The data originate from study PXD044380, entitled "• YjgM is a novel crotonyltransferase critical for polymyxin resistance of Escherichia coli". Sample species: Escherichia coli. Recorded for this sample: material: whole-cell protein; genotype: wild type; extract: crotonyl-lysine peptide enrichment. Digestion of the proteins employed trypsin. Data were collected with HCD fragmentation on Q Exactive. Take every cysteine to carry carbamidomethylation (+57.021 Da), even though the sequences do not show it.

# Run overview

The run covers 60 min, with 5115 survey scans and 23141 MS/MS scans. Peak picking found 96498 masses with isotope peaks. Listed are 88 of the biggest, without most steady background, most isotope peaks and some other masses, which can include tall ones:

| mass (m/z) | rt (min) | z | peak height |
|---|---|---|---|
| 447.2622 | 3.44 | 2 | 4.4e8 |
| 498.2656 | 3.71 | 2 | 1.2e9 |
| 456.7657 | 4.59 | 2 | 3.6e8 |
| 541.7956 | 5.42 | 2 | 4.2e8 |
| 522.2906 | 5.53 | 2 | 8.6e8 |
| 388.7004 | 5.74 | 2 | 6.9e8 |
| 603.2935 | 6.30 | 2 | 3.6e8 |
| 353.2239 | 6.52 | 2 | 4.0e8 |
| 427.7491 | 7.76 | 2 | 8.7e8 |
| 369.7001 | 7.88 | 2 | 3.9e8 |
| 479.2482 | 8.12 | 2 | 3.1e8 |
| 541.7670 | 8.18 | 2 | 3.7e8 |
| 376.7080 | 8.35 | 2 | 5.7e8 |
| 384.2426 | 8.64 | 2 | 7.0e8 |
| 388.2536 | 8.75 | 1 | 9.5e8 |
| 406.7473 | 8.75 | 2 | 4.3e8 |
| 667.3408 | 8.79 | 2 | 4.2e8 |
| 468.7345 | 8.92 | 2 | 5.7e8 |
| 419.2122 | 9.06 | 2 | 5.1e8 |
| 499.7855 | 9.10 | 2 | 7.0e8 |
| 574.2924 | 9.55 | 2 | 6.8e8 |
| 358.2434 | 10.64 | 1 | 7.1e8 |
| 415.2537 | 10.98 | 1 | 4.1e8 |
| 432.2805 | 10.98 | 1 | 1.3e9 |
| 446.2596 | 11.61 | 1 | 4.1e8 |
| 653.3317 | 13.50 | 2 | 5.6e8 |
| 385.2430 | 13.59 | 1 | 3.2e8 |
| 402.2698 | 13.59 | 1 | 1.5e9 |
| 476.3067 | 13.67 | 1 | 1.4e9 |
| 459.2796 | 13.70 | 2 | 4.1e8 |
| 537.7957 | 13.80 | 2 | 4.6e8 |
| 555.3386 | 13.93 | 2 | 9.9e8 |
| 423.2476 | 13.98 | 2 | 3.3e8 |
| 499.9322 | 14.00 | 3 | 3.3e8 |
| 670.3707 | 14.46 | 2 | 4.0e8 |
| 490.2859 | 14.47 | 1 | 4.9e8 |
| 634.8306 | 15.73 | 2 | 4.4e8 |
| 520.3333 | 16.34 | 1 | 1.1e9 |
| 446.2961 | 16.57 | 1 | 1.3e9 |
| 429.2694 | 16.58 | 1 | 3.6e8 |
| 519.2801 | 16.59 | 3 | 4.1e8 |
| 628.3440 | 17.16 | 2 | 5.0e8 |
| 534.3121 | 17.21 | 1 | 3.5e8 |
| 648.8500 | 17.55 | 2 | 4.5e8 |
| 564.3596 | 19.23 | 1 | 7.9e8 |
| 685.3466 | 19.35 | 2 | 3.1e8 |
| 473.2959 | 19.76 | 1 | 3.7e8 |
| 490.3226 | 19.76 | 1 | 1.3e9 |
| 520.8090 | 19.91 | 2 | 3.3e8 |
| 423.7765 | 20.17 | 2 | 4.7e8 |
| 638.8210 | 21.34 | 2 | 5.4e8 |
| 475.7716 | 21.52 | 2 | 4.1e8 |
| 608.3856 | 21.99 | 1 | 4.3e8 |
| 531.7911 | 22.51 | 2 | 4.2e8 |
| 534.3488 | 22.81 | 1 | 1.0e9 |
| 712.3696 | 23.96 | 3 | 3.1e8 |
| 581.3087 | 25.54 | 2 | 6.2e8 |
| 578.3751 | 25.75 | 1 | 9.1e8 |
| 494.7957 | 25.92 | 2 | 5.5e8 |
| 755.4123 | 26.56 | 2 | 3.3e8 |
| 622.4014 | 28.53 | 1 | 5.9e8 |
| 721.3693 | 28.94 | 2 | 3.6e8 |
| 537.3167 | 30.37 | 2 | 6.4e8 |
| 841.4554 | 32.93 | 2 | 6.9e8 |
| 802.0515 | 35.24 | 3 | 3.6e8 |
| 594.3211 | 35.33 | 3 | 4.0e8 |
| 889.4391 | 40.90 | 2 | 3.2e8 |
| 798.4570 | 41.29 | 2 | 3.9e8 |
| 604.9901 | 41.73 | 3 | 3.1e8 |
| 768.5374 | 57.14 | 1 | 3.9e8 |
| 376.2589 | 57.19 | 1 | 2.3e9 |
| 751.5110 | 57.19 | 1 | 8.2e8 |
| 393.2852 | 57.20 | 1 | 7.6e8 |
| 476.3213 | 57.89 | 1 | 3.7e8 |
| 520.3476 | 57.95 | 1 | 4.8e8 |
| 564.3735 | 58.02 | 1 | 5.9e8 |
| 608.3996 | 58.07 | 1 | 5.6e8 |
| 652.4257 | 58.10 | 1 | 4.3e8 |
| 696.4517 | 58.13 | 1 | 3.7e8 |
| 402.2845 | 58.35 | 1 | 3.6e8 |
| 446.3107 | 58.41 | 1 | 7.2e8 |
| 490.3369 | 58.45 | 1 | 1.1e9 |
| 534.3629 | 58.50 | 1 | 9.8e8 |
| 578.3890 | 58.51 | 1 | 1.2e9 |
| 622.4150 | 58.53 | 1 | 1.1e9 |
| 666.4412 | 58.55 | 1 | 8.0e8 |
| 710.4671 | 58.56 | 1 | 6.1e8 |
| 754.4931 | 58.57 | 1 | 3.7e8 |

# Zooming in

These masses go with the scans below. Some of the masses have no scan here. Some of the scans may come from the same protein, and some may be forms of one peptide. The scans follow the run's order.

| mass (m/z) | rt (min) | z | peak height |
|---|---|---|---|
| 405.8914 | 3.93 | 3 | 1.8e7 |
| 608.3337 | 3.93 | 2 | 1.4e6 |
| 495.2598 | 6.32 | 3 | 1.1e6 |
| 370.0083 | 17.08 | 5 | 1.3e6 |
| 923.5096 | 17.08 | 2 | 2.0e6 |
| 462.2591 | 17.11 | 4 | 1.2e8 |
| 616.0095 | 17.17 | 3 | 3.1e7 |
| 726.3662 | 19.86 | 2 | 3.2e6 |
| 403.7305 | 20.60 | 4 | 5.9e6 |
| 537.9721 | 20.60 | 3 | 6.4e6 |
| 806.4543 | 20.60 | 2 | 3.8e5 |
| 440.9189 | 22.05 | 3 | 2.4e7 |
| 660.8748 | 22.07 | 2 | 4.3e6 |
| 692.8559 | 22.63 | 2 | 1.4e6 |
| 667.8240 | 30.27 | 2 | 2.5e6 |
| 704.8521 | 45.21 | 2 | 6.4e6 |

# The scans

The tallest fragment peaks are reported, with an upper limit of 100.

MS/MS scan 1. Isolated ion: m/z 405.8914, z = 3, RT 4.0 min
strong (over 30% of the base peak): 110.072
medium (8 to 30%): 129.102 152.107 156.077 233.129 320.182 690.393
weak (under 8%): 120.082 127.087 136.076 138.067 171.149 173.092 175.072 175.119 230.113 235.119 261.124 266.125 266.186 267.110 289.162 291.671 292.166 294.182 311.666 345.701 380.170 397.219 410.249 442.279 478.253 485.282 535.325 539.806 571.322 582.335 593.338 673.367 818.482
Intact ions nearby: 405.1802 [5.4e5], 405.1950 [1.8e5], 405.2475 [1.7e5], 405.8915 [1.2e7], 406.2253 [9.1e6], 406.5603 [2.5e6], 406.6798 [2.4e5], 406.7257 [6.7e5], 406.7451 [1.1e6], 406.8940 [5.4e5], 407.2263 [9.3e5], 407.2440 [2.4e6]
Candidate: HPYKPK(+68.03)LQH (confidence 0.90)
Fragment ions:
* 156.077 = y1
* 397.219 = y3
* 593.338 = y4
* 690.393 = y5
* 345.701 = y5++
* 818.482 = y6
* 539.806 = y8++
* 235.119 = b2
* 138.067 = y1-H2O
* 266.125 = y2-H2O
* 267.110 = y2-NH3
* 673.367 = y5-NH3
* 380.170 = b3-H2O
* 233.129 = PY-CO internal
* 261.124 = PY internal
* 266.186 = PK(+68.03)-CO internal
* 292.166 = YK internal
* 294.182 = PK(+68.03) internal
* 535.325 = PK(+68.03)LQ internal
* 110.072 = imm. H
* 136.076 = imm. Y

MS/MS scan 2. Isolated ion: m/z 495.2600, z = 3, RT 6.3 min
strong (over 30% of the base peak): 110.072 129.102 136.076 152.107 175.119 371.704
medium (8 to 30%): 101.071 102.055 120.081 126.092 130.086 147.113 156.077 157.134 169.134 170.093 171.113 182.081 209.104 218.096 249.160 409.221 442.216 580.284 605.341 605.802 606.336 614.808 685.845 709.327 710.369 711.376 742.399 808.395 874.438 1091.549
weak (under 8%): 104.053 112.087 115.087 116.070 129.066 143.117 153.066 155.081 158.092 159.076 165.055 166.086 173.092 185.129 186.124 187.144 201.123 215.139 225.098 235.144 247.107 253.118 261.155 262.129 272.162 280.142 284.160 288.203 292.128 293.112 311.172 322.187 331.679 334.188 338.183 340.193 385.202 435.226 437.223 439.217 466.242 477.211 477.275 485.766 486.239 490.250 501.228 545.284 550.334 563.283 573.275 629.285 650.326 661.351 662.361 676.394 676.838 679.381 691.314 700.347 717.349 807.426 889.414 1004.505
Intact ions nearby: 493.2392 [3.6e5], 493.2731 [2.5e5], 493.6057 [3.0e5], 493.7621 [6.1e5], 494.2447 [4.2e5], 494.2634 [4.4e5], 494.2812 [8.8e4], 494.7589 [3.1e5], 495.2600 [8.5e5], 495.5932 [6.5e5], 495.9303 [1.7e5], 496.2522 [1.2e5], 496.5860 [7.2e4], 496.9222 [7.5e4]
Candidate: IAAHSK(+68.03)VENQYR (confidence 0.99)
Fragment ions:
* 175.119 = y1
* 338.183 = y2
* 466.242 = y3
* 580.284 = y4
* 709.327 = y5
* 808.395 = y6
* 1091.549 = y8
* 614.808 = y9++
* 650.326 = y10++
* 685.845 = y11++
* 185.129 = b2
* 158.092 = y1-NH3
* 691.314 = y5-H2O
* 605.802 = y9-H2O++
* 676.838 = y11-H2O++
* 157.134 = a2
* 280.142 = AAH internal
* 101.071 = imm. Q
* 102.055 = imm. E
* 110.072 = imm. H
* 112.087 = imm. R-NH3
* 136.076 = imm. Y

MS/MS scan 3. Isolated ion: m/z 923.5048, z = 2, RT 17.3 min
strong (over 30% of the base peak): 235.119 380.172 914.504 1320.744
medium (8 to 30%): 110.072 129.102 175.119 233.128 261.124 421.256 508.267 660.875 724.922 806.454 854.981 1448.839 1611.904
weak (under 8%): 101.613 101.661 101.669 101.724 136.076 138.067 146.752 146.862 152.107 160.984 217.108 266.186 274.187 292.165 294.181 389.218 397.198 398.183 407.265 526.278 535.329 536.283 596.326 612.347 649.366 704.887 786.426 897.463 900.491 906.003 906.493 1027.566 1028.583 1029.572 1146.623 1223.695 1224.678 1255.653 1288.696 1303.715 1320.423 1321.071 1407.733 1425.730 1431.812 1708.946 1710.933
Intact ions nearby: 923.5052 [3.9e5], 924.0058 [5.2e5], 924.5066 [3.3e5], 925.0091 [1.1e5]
Against scan 1, this peptide measures about 630.34 Da heavier. Recurring here: that scan's b2. Shifted by that mass, divided by the ion's charge: scan 1's y1 to 786.426 (y6 here), y3 to 1027.566 (y8 here), y4 to 1223.695 (y9 here), y5 to 1320.744 (y10 here), y5++ to 660.875 (y10++ here).
Candidate: HPYKPK(+68.03)LQHIDFVR (confidence 0.90)
Fragment ions:
* 175.119 = y1
* 274.187 = y2
* 421.256 = y3
* 536.283 = y4
* 649.366 = y5
* 786.426 = y6
* 1027.566 = y8
* 1223.695 = y9
* 612.347 = y9++
* 1320.744 = y10
* 660.875 = y10++
* 1448.839 = y11
* 724.922 = y11++
* 1611.904 = y12
* 806.454 = y12++
* 1708.946 = y13
* 854.981 = y13++
* 235.119 = b2
* 398.183 = b3
* 526.278 = b4
* 897.463 = y7-NH3
* 1303.715 = y10-NH3
* 1431.812 = y11-NH3
* 217.108 = b2-H2O
* 380.172 = b3-H2O
* 508.267 = b4-H2O
* 914.504 = prec-H2O++
* 233.128 = PY-CO internal
* 261.124 = PY internal
* 266.186 = PK(+68.03)-CO internal
* 292.165 = YK internal
* 294.181 = PK(+68.03) internal
* 389.218 = PYK internal
* 407.265 = PK(+68.03)L internal
* 110.072 = imm. H
* 136.076 = imm. Y

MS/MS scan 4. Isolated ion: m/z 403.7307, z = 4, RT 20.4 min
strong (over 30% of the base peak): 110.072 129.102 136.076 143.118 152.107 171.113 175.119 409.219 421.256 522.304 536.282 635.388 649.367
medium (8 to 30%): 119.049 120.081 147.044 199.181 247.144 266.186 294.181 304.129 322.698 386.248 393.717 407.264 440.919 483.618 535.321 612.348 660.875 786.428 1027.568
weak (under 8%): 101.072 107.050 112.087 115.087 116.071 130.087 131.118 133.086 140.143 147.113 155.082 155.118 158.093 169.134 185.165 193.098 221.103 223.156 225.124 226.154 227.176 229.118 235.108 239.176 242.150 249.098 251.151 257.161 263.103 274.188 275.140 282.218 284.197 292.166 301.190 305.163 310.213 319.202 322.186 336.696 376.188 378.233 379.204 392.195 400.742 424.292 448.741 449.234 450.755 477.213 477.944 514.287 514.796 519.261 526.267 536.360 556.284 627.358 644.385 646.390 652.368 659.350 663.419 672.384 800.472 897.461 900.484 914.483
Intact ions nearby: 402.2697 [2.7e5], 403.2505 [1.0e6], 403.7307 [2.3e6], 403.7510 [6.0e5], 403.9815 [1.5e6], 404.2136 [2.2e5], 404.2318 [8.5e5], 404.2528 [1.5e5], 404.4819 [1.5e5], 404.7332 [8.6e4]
Against scan 3, the neutral mass is about 234.10 Da lighter. Shared peaks include that scan's y2, y3, y4, y5, y6, y8, y9++ and y10++.
Candidate: YKPK(+68.03)LQHIDFVR (confidence 0.90)
Fragment ions:
* 175.119 = y1
* 274.188 = y2
* 421.256 = y3
* 536.282 = y4
* 649.367 = y5
* 786.428 = y6
* 393.717 = y6++
* 914.483 = y7
* 1027.568 = y8
* 514.287 = y8++
* 612.348 = y9++
* 660.875 = y10++
* 440.919 = y10+++
* 483.618 = y11+++
* 292.166 = b2
* 158.093 = y1-NH3
* 257.161 = y2-NH3
* 519.261 = y4-NH3
* 897.461 = y7-NH3
* 448.741 = y7-H2O++
* 449.234 = y7-NH3++
* 652.368 = y10-NH3++
* 275.140 = b2-NH3
* 376.188 = IDF internal
* 407.264 = PK(+68.03)L internal
* 535.321 = PK(+68.03)LQ internal
* 672.384 = PK(+68.03)LQH internal
* 101.072 = imm. Q
* 110.072 = imm. H
* 112.087 = imm. R-NH3
* 120.081 = imm. F
* 136.076 = imm. Y

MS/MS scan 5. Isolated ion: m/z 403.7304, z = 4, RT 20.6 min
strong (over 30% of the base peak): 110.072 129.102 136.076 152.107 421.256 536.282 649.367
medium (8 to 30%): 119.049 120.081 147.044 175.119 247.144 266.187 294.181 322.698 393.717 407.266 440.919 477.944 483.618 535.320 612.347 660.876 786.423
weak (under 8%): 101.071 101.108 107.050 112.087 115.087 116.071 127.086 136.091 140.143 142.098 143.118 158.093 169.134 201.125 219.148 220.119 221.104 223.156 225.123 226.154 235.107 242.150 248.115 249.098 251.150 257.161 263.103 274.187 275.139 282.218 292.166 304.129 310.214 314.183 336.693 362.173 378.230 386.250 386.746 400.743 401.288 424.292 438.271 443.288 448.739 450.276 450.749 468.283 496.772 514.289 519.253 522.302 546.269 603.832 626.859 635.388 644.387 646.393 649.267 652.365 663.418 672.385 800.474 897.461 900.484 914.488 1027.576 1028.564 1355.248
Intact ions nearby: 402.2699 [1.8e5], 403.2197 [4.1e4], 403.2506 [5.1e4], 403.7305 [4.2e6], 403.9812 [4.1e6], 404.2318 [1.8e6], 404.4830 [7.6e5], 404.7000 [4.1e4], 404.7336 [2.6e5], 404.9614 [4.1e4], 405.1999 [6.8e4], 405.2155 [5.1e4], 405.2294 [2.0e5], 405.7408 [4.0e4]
The same precursor as scan 4 and at about the same time. Shared peaks include scan 4's y6++, y7, y8, y8++, y9++, y10++, y10+++ and y11+++.
Candidate: YKPK(+68.03)LQHIDFVR (confidence 0.90)
Fragment ions:
* 175.119 = y1
* 274.187 = y2
* 421.256 = y3
* 536.282 = y4
* 649.367 = y5
* 786.423 = y6
* 393.717 = y6++
* 914.488 = y7
* 1027.576 = y8
* 514.289 = y8++
* 612.347 = y9++
* 660.876 = y10++
* 440.919 = y10+++
* 483.618 = y11+++
* 292.166 = b2
* 158.093 = y1-NH3
* 257.161 = y2-NH3
* 519.253 = y4-NH3
* 897.461 = y7-NH3
* 448.739 = y7-H2O++
* 603.832 = y9-NH3++
* 652.365 = y10-NH3++
* 275.139 = b2-NH3
* 219.148 = FV-CO internal
* 223.156 = HI-CO internal
* 226.154 = KP internal
* 235.107 = DF-CO internal
* 242.150 = LQ internal
* 247.144 = FV internal
* 251.150 = HI internal
* 263.103 = DF internal
* 266.187 = PK(+68.03)-CO internal
* 282.218 = K(+68.03)L-CO internal
* 294.181 = PK(+68.03) internal
* 310.214 = K(+68.03)L internal
* 362.173 = DFV internal
* 407.266 = PK(+68.03)L internal
* 438.271 = K(+68.03)LQ internal
* 672.385 = PK(+68.03)LQH internal
* 101.071 = imm. Q
* 101.108 = imm. K
* 110.072 = imm. H
* 112.087 = imm. R-NH3
* 120.081 = imm. F
* 136.076 = imm. Y

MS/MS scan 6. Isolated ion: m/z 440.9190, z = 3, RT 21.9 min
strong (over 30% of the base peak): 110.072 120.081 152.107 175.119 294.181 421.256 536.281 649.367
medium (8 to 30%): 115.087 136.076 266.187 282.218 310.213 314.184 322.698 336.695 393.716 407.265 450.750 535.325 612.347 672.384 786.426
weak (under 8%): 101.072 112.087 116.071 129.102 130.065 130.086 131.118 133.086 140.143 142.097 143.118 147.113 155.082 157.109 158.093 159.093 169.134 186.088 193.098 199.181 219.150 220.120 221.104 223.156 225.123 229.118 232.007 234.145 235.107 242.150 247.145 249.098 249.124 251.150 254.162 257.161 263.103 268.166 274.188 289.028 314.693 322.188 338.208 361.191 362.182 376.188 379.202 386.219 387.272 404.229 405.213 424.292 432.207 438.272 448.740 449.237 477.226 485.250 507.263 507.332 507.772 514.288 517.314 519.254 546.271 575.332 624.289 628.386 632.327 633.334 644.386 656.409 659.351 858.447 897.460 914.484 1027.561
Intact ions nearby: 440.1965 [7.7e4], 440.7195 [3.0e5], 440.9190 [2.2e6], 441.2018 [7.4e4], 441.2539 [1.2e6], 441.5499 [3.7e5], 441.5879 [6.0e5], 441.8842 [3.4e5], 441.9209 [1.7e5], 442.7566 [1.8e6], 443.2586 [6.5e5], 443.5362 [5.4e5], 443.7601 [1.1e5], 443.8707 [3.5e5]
Against scan 5, this peptide measures about 291.16 Da lighter. The peaks in common include that scan's y4, y5, y6, y6++, y7, y8, y8++ and y9++.
Candidate: PK(+68.03)LQHIDFVR (confidence 0.90)
Fragment ions:
* 175.119 = y1
* 274.188 = y2
* 421.256 = y3
* 536.281 = y4
* 649.367 = y5
* 786.426 = y6
* 393.716 = y6++
* 914.484 = y7
* 1027.561 = y8
* 514.288 = y8++
* 612.347 = y9++
* 294.181 = b2
* 407.265 = b3
* 535.325 = b4
* 268.166 = b4++
* 672.384 = b5
* 336.695 = b5++
* 450.750 = b7++
* 157.109 = y1-H2O
* 158.093 = y1-NH3
* 257.161 = y2-NH3
* 404.229 = y3-NH3
* 519.254 = y4-NH3
* 897.460 = y7-NH3
* 448.740 = y7-H2O++
* 449.237 = y7-NH3++
* 517.314 = b4-H2O
* 266.187 = a2
* 507.332 = a4
* 644.386 = a5
* 219.150 = FV-CO internal
* 223.156 = HI-CO internal
* 229.118 = ID internal
* 235.107 = DF-CO internal
* 242.150 = LQ internal
* 247.145 = FV internal
* 251.150 = HI internal
* 263.103 = DF internal
* 282.218 = K(+68.03)L-CO internal
* 310.213 = K(+68.03)L internal
* 376.188 = IDF internal
* 438.272 = K(+68.03)LQ internal
* 575.332 = K(+68.03)LQH internal
* 101.072 = imm. Q
* 110.072 = imm. H
* 112.087 = imm. R-NH3
* 120.081 = imm. F

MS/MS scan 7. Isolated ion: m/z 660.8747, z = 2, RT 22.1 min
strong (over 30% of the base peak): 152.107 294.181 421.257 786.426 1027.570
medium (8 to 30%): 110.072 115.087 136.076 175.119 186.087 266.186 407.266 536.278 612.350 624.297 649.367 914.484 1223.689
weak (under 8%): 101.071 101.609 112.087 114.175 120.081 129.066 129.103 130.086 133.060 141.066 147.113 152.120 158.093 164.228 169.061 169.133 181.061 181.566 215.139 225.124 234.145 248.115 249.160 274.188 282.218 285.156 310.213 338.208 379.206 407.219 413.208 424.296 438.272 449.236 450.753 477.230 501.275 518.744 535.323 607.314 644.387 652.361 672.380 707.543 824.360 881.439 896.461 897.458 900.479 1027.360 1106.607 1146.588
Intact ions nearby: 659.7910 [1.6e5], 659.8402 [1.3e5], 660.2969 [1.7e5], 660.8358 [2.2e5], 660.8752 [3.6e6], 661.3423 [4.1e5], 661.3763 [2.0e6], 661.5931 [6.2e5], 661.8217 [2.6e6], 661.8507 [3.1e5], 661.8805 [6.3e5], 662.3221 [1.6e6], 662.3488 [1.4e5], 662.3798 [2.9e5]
Same neutral mass as scan 6, at another charge and at about the same time. Shared peaks include scan 6's y2, y3, y4, y5, y6, y7, y8 and y9++.
Candidate: PK(+68.03)LQHIDFVR (confidence 0.90)
Fragment ions:
* 175.119 = y1
* 274.188 = y2
* 421.257 = y3
* 536.278 = y4
* 649.367 = y5
* 786.426 = y6
* 914.484 = y7
* 1027.570 = y8
* 1223.689 = y9
* 612.350 = y9++
* 294.181 = b2
* 407.266 = b3
* 535.323 = b4
* 672.380 = b5
* 450.753 = b7++
* 158.093 = y1-NH3
* 897.458 = y7-NH3
* 449.236 = y7-NH3++
* 266.186 = a2
* 644.387 = a5
* 652.361 = prec-NH3++
* 282.218 = K(+68.03)L-CO internal
* 310.213 = K(+68.03)L internal
* 379.206 = LQH internal
* 438.272 = K(+68.03)LQ internal
* 101.071 = imm. Q
* 110.072 = imm. H
* 112.087 = imm. R-NH3
* 120.081 = imm. F

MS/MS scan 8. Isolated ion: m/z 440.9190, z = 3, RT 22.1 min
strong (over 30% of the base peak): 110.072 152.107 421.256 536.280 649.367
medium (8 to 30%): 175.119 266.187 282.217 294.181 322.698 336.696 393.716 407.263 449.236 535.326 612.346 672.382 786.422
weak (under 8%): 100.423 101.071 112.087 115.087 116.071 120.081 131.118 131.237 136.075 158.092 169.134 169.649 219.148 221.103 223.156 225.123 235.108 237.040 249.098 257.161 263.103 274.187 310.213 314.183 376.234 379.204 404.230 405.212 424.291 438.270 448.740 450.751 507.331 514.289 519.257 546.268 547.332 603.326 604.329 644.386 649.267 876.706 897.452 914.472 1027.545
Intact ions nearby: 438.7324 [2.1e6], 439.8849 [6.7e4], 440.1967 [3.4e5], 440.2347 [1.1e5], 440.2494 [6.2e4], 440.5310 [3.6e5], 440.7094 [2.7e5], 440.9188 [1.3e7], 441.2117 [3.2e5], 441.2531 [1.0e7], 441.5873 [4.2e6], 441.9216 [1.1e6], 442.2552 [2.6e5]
The same precursor as scan 6 and at about the same time. Recurring here: scan 6's y2, y3, y4, y5, y6, y6++, y8++ and y9++.
Candidate: PK(+68.03)LQHIDFVR (confidence 0.90)
Fragment ions:
* 175.119 = y1
* 274.187 = y2
* 421.256 = y3
* 536.280 = y4
* 649.367 = y5
* 786.422 = y6
* 393.716 = y6++
* 514.289 = y8++
* 612.346 = y9++
* 294.181 = b2
* 407.263 = b3
* 535.326 = b4
* 672.382 = b5
* 336.696 = b5++
* 450.751 = b7++
* 158.092 = y1-NH3
* 257.161 = y2-NH3
* 404.230 = y3-NH3
* 519.257 = y4-NH3
* 897.452 = y7-NH3
* 448.740 = y7-H2O++
* 449.236 = y7-NH3++
* 266.187 = a2
* 507.331 = a4
* 644.386 = a5
* 235.108 = DF-CO internal
* 263.103 = DF internal
* 282.217 = K(+68.03)L-CO internal
* 310.213 = K(+68.03)L internal
* 438.270 = K(+68.03)LQ internal
* 101.071 = imm. Q
* 110.072 = imm. H
* 112.087 = imm. R-NH3
* 120.081 = imm. F

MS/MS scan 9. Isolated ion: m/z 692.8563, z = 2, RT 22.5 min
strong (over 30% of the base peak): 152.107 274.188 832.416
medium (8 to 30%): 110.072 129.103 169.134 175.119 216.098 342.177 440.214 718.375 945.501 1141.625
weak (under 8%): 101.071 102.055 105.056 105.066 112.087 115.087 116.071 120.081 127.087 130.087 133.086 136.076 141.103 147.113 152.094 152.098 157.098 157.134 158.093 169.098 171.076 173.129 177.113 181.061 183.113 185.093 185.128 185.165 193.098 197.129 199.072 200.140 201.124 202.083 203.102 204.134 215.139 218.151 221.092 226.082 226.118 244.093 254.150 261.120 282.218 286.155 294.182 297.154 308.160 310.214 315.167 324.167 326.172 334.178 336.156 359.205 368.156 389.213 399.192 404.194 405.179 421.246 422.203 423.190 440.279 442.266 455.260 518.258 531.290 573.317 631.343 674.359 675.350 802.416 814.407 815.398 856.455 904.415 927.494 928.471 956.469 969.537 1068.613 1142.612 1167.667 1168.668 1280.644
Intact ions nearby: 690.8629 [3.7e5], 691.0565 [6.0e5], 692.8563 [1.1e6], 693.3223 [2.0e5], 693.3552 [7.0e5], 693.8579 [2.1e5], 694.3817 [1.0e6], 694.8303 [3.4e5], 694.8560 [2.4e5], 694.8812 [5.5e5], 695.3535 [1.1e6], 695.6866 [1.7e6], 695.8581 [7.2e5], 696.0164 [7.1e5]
Candidate: NEK(+68.03)LNSLEDVR (confidence 0.99)
Fragment ions:
* 175.119 = y1
* 274.188 = y2
* 389.213 = y3
* 518.258 = y4
* 631.343 = y5
* 718.375 = y6
* 832.416 = y7
* 945.501 = y8
* 1141.625 = y9
* 244.093 = b2
* 440.214 = b3
* 334.178 = b5++
* 158.093 = y1-NH3
* 814.407 = y7-H2O
* 815.398 = y7-NH3
* 927.494 = y8-H2O
* 928.471 = y8-NH3
* 226.082 = b2-H2O
* 422.203 = b3-H2O
* 423.190 = b3-NH3
* 216.098 = a2
* 297.154 = LNS-H2O internal
* 315.167 = LNS internal
* 102.055 = imm. E
* 112.087 = imm. R-NH3

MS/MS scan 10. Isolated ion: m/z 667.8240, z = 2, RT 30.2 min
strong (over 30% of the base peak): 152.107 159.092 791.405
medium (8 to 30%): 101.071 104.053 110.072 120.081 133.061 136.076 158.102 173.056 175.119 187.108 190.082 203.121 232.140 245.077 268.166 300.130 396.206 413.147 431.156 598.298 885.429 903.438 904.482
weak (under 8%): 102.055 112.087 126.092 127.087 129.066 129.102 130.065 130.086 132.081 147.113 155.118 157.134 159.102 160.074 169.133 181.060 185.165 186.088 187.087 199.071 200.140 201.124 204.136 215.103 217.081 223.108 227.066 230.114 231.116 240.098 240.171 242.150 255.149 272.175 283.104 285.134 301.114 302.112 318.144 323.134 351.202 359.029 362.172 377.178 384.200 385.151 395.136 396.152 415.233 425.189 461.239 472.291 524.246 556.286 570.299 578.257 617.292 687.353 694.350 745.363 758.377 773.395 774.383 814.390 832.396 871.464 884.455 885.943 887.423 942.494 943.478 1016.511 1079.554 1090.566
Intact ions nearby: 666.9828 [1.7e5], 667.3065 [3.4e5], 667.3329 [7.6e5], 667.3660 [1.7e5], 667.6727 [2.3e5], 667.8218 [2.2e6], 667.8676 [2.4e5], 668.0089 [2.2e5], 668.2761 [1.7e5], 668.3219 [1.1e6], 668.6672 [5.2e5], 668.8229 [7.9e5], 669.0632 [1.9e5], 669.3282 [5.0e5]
Candidate: EDWIPK(+42.01)FSDR (confidence 0.90)
Fragment ions:
* 175.119 = y1
* 377.178 = y3
* 524.246 = y4
* 694.350 = y5
* 791.405 = y6
* 396.206 = y6++
* 904.482 = y7
* 1090.566 = y8
* 245.077 = b2
* 431.156 = b3
* 773.395 = y6-H2O
* 774.383 = y6-NH3
* 227.066 = b2-H2O
* 413.147 = b3-H2O
* 102.055 = a1
* 217.081 = a2
* 240.171 = PK(+42.01)-CO internal
* 268.166 = PK(+42.01) internal
* 302.112 = DW internal
* 415.233 = PK(+42.01)F internal
* 617.292 = PK(+42.01)FSD internal
* 112.087 = imm. R-NH3
* 120.081 = imm. F
* 126.092 = imm. K(ac)-NH3
* 159.092 = imm. W

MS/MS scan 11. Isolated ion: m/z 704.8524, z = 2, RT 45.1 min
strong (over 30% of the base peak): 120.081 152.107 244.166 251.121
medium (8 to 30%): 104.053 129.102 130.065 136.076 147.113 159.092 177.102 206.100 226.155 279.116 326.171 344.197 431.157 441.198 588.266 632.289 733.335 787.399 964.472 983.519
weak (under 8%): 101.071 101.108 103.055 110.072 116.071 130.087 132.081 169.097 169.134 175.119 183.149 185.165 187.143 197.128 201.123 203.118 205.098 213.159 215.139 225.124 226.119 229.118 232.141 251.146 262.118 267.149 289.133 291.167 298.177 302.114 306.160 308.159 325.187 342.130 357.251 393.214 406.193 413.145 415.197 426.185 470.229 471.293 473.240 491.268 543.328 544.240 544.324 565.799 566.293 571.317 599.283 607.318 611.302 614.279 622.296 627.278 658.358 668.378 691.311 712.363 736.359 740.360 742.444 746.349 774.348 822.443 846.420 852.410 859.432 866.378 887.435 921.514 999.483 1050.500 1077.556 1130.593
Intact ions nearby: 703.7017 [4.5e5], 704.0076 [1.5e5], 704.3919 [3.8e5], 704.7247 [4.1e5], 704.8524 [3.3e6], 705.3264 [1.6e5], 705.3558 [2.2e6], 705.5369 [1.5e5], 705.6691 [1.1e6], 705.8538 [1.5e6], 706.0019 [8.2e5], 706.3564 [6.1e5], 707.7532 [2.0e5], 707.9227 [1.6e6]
Candidate: MFFK(+68.03)EDWIPK (confidence 0.99)
Fragment ions:
* 147.113 = y1
* 244.166 = y2
* 357.251 = y3
* 543.328 = y4
* 658.358 = y5
* 787.399 = y6
* 983.519 = y7
* 1130.593 = y8
* 565.799 = y8++
* 279.116 = b2
* 426.185 = b3
* 866.378 = b6
* 129.102 = y1-H2O
* 130.087 = y1-NH3
* 226.155 = y2-H2O
* 733.335 = b5-H2O
* 251.121 = a2
* 298.177 = K(+68.03)E-CO internal
* 302.114 = DW internal
* 308.159 = K(+68.03)E-H2O internal
* 326.171 = K(+68.03)E internal
* 344.197 = FK(+68.03) internal
* 413.145 = EDW-H2O internal
* 415.197 = DWI internal
* 431.157 = EDW internal
* 441.198 = K(+68.03)ED internal
* 473.240 = FK(+68.03)E internal
* 491.268 = FFK(+68.03) internal
* 544.240 = EDWI internal
* 588.266 = FK(+68.03)ED internal
* 627.278 = K(+68.03)EDW internal
* 101.108 = imm. K
* 104.053 = imm. M
* 120.081 = imm. F
* 159.092 = imm. W

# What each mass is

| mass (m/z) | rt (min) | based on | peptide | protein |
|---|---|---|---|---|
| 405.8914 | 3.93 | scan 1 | HPYKPK(+68.03)LQH | rplY |
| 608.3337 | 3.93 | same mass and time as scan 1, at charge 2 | HPYKPK(+68.03)LQH | rplY |
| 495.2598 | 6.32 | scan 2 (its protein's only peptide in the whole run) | IAAHSK(+68.03)VENQYR | hypD (rests on one peptide) |
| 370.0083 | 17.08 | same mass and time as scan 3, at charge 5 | HPYKPK(+68.03)LQHIDFVR | rplY |
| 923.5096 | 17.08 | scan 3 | HPYKPK(+68.03)LQHIDFVR | rplY |
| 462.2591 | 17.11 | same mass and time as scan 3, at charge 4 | HPYKPK(+68.03)LQHIDFVR | rplY |
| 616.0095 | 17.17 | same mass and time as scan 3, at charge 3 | HPYKPK(+68.03)LQHIDFVR | rplY |
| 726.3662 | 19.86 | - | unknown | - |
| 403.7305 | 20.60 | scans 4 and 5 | YKPK(+68.03)LQHIDFVR | rplY |
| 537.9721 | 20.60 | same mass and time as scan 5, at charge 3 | YKPK(+68.03)LQHIDFVR | rplY |
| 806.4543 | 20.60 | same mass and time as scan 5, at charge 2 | YKPK(+68.03)LQHIDFVR | rplY |
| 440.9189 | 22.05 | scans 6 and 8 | PK(+68.03)LQHIDFVR | rplY |
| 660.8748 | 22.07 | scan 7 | PK(+68.03)LQHIDFVR | rplY |
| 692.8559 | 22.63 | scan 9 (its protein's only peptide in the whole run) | NEK(+68.03)LNSLEDVR | katE (rests on one peptide) |
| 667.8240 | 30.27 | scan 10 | EDWIPK(+42.01)FSDR | nuoH |
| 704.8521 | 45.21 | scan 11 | MFFK(+68.03)EDWIPK | nuoH |

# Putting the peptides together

- Scans 1, 3, 4, 5, 6, 7 and 8: 4 peptides of Large ribosomal subunit protein bL25 (rplY, P68919). These scans cover residues 80-93 of its 94 residues.
- Scans 10 and 11: 2 peptides of NADH-quinone oxidoreductase subunit H (nuoH, P0AFD5). These scans cover residues 67-80 of its 325 residues.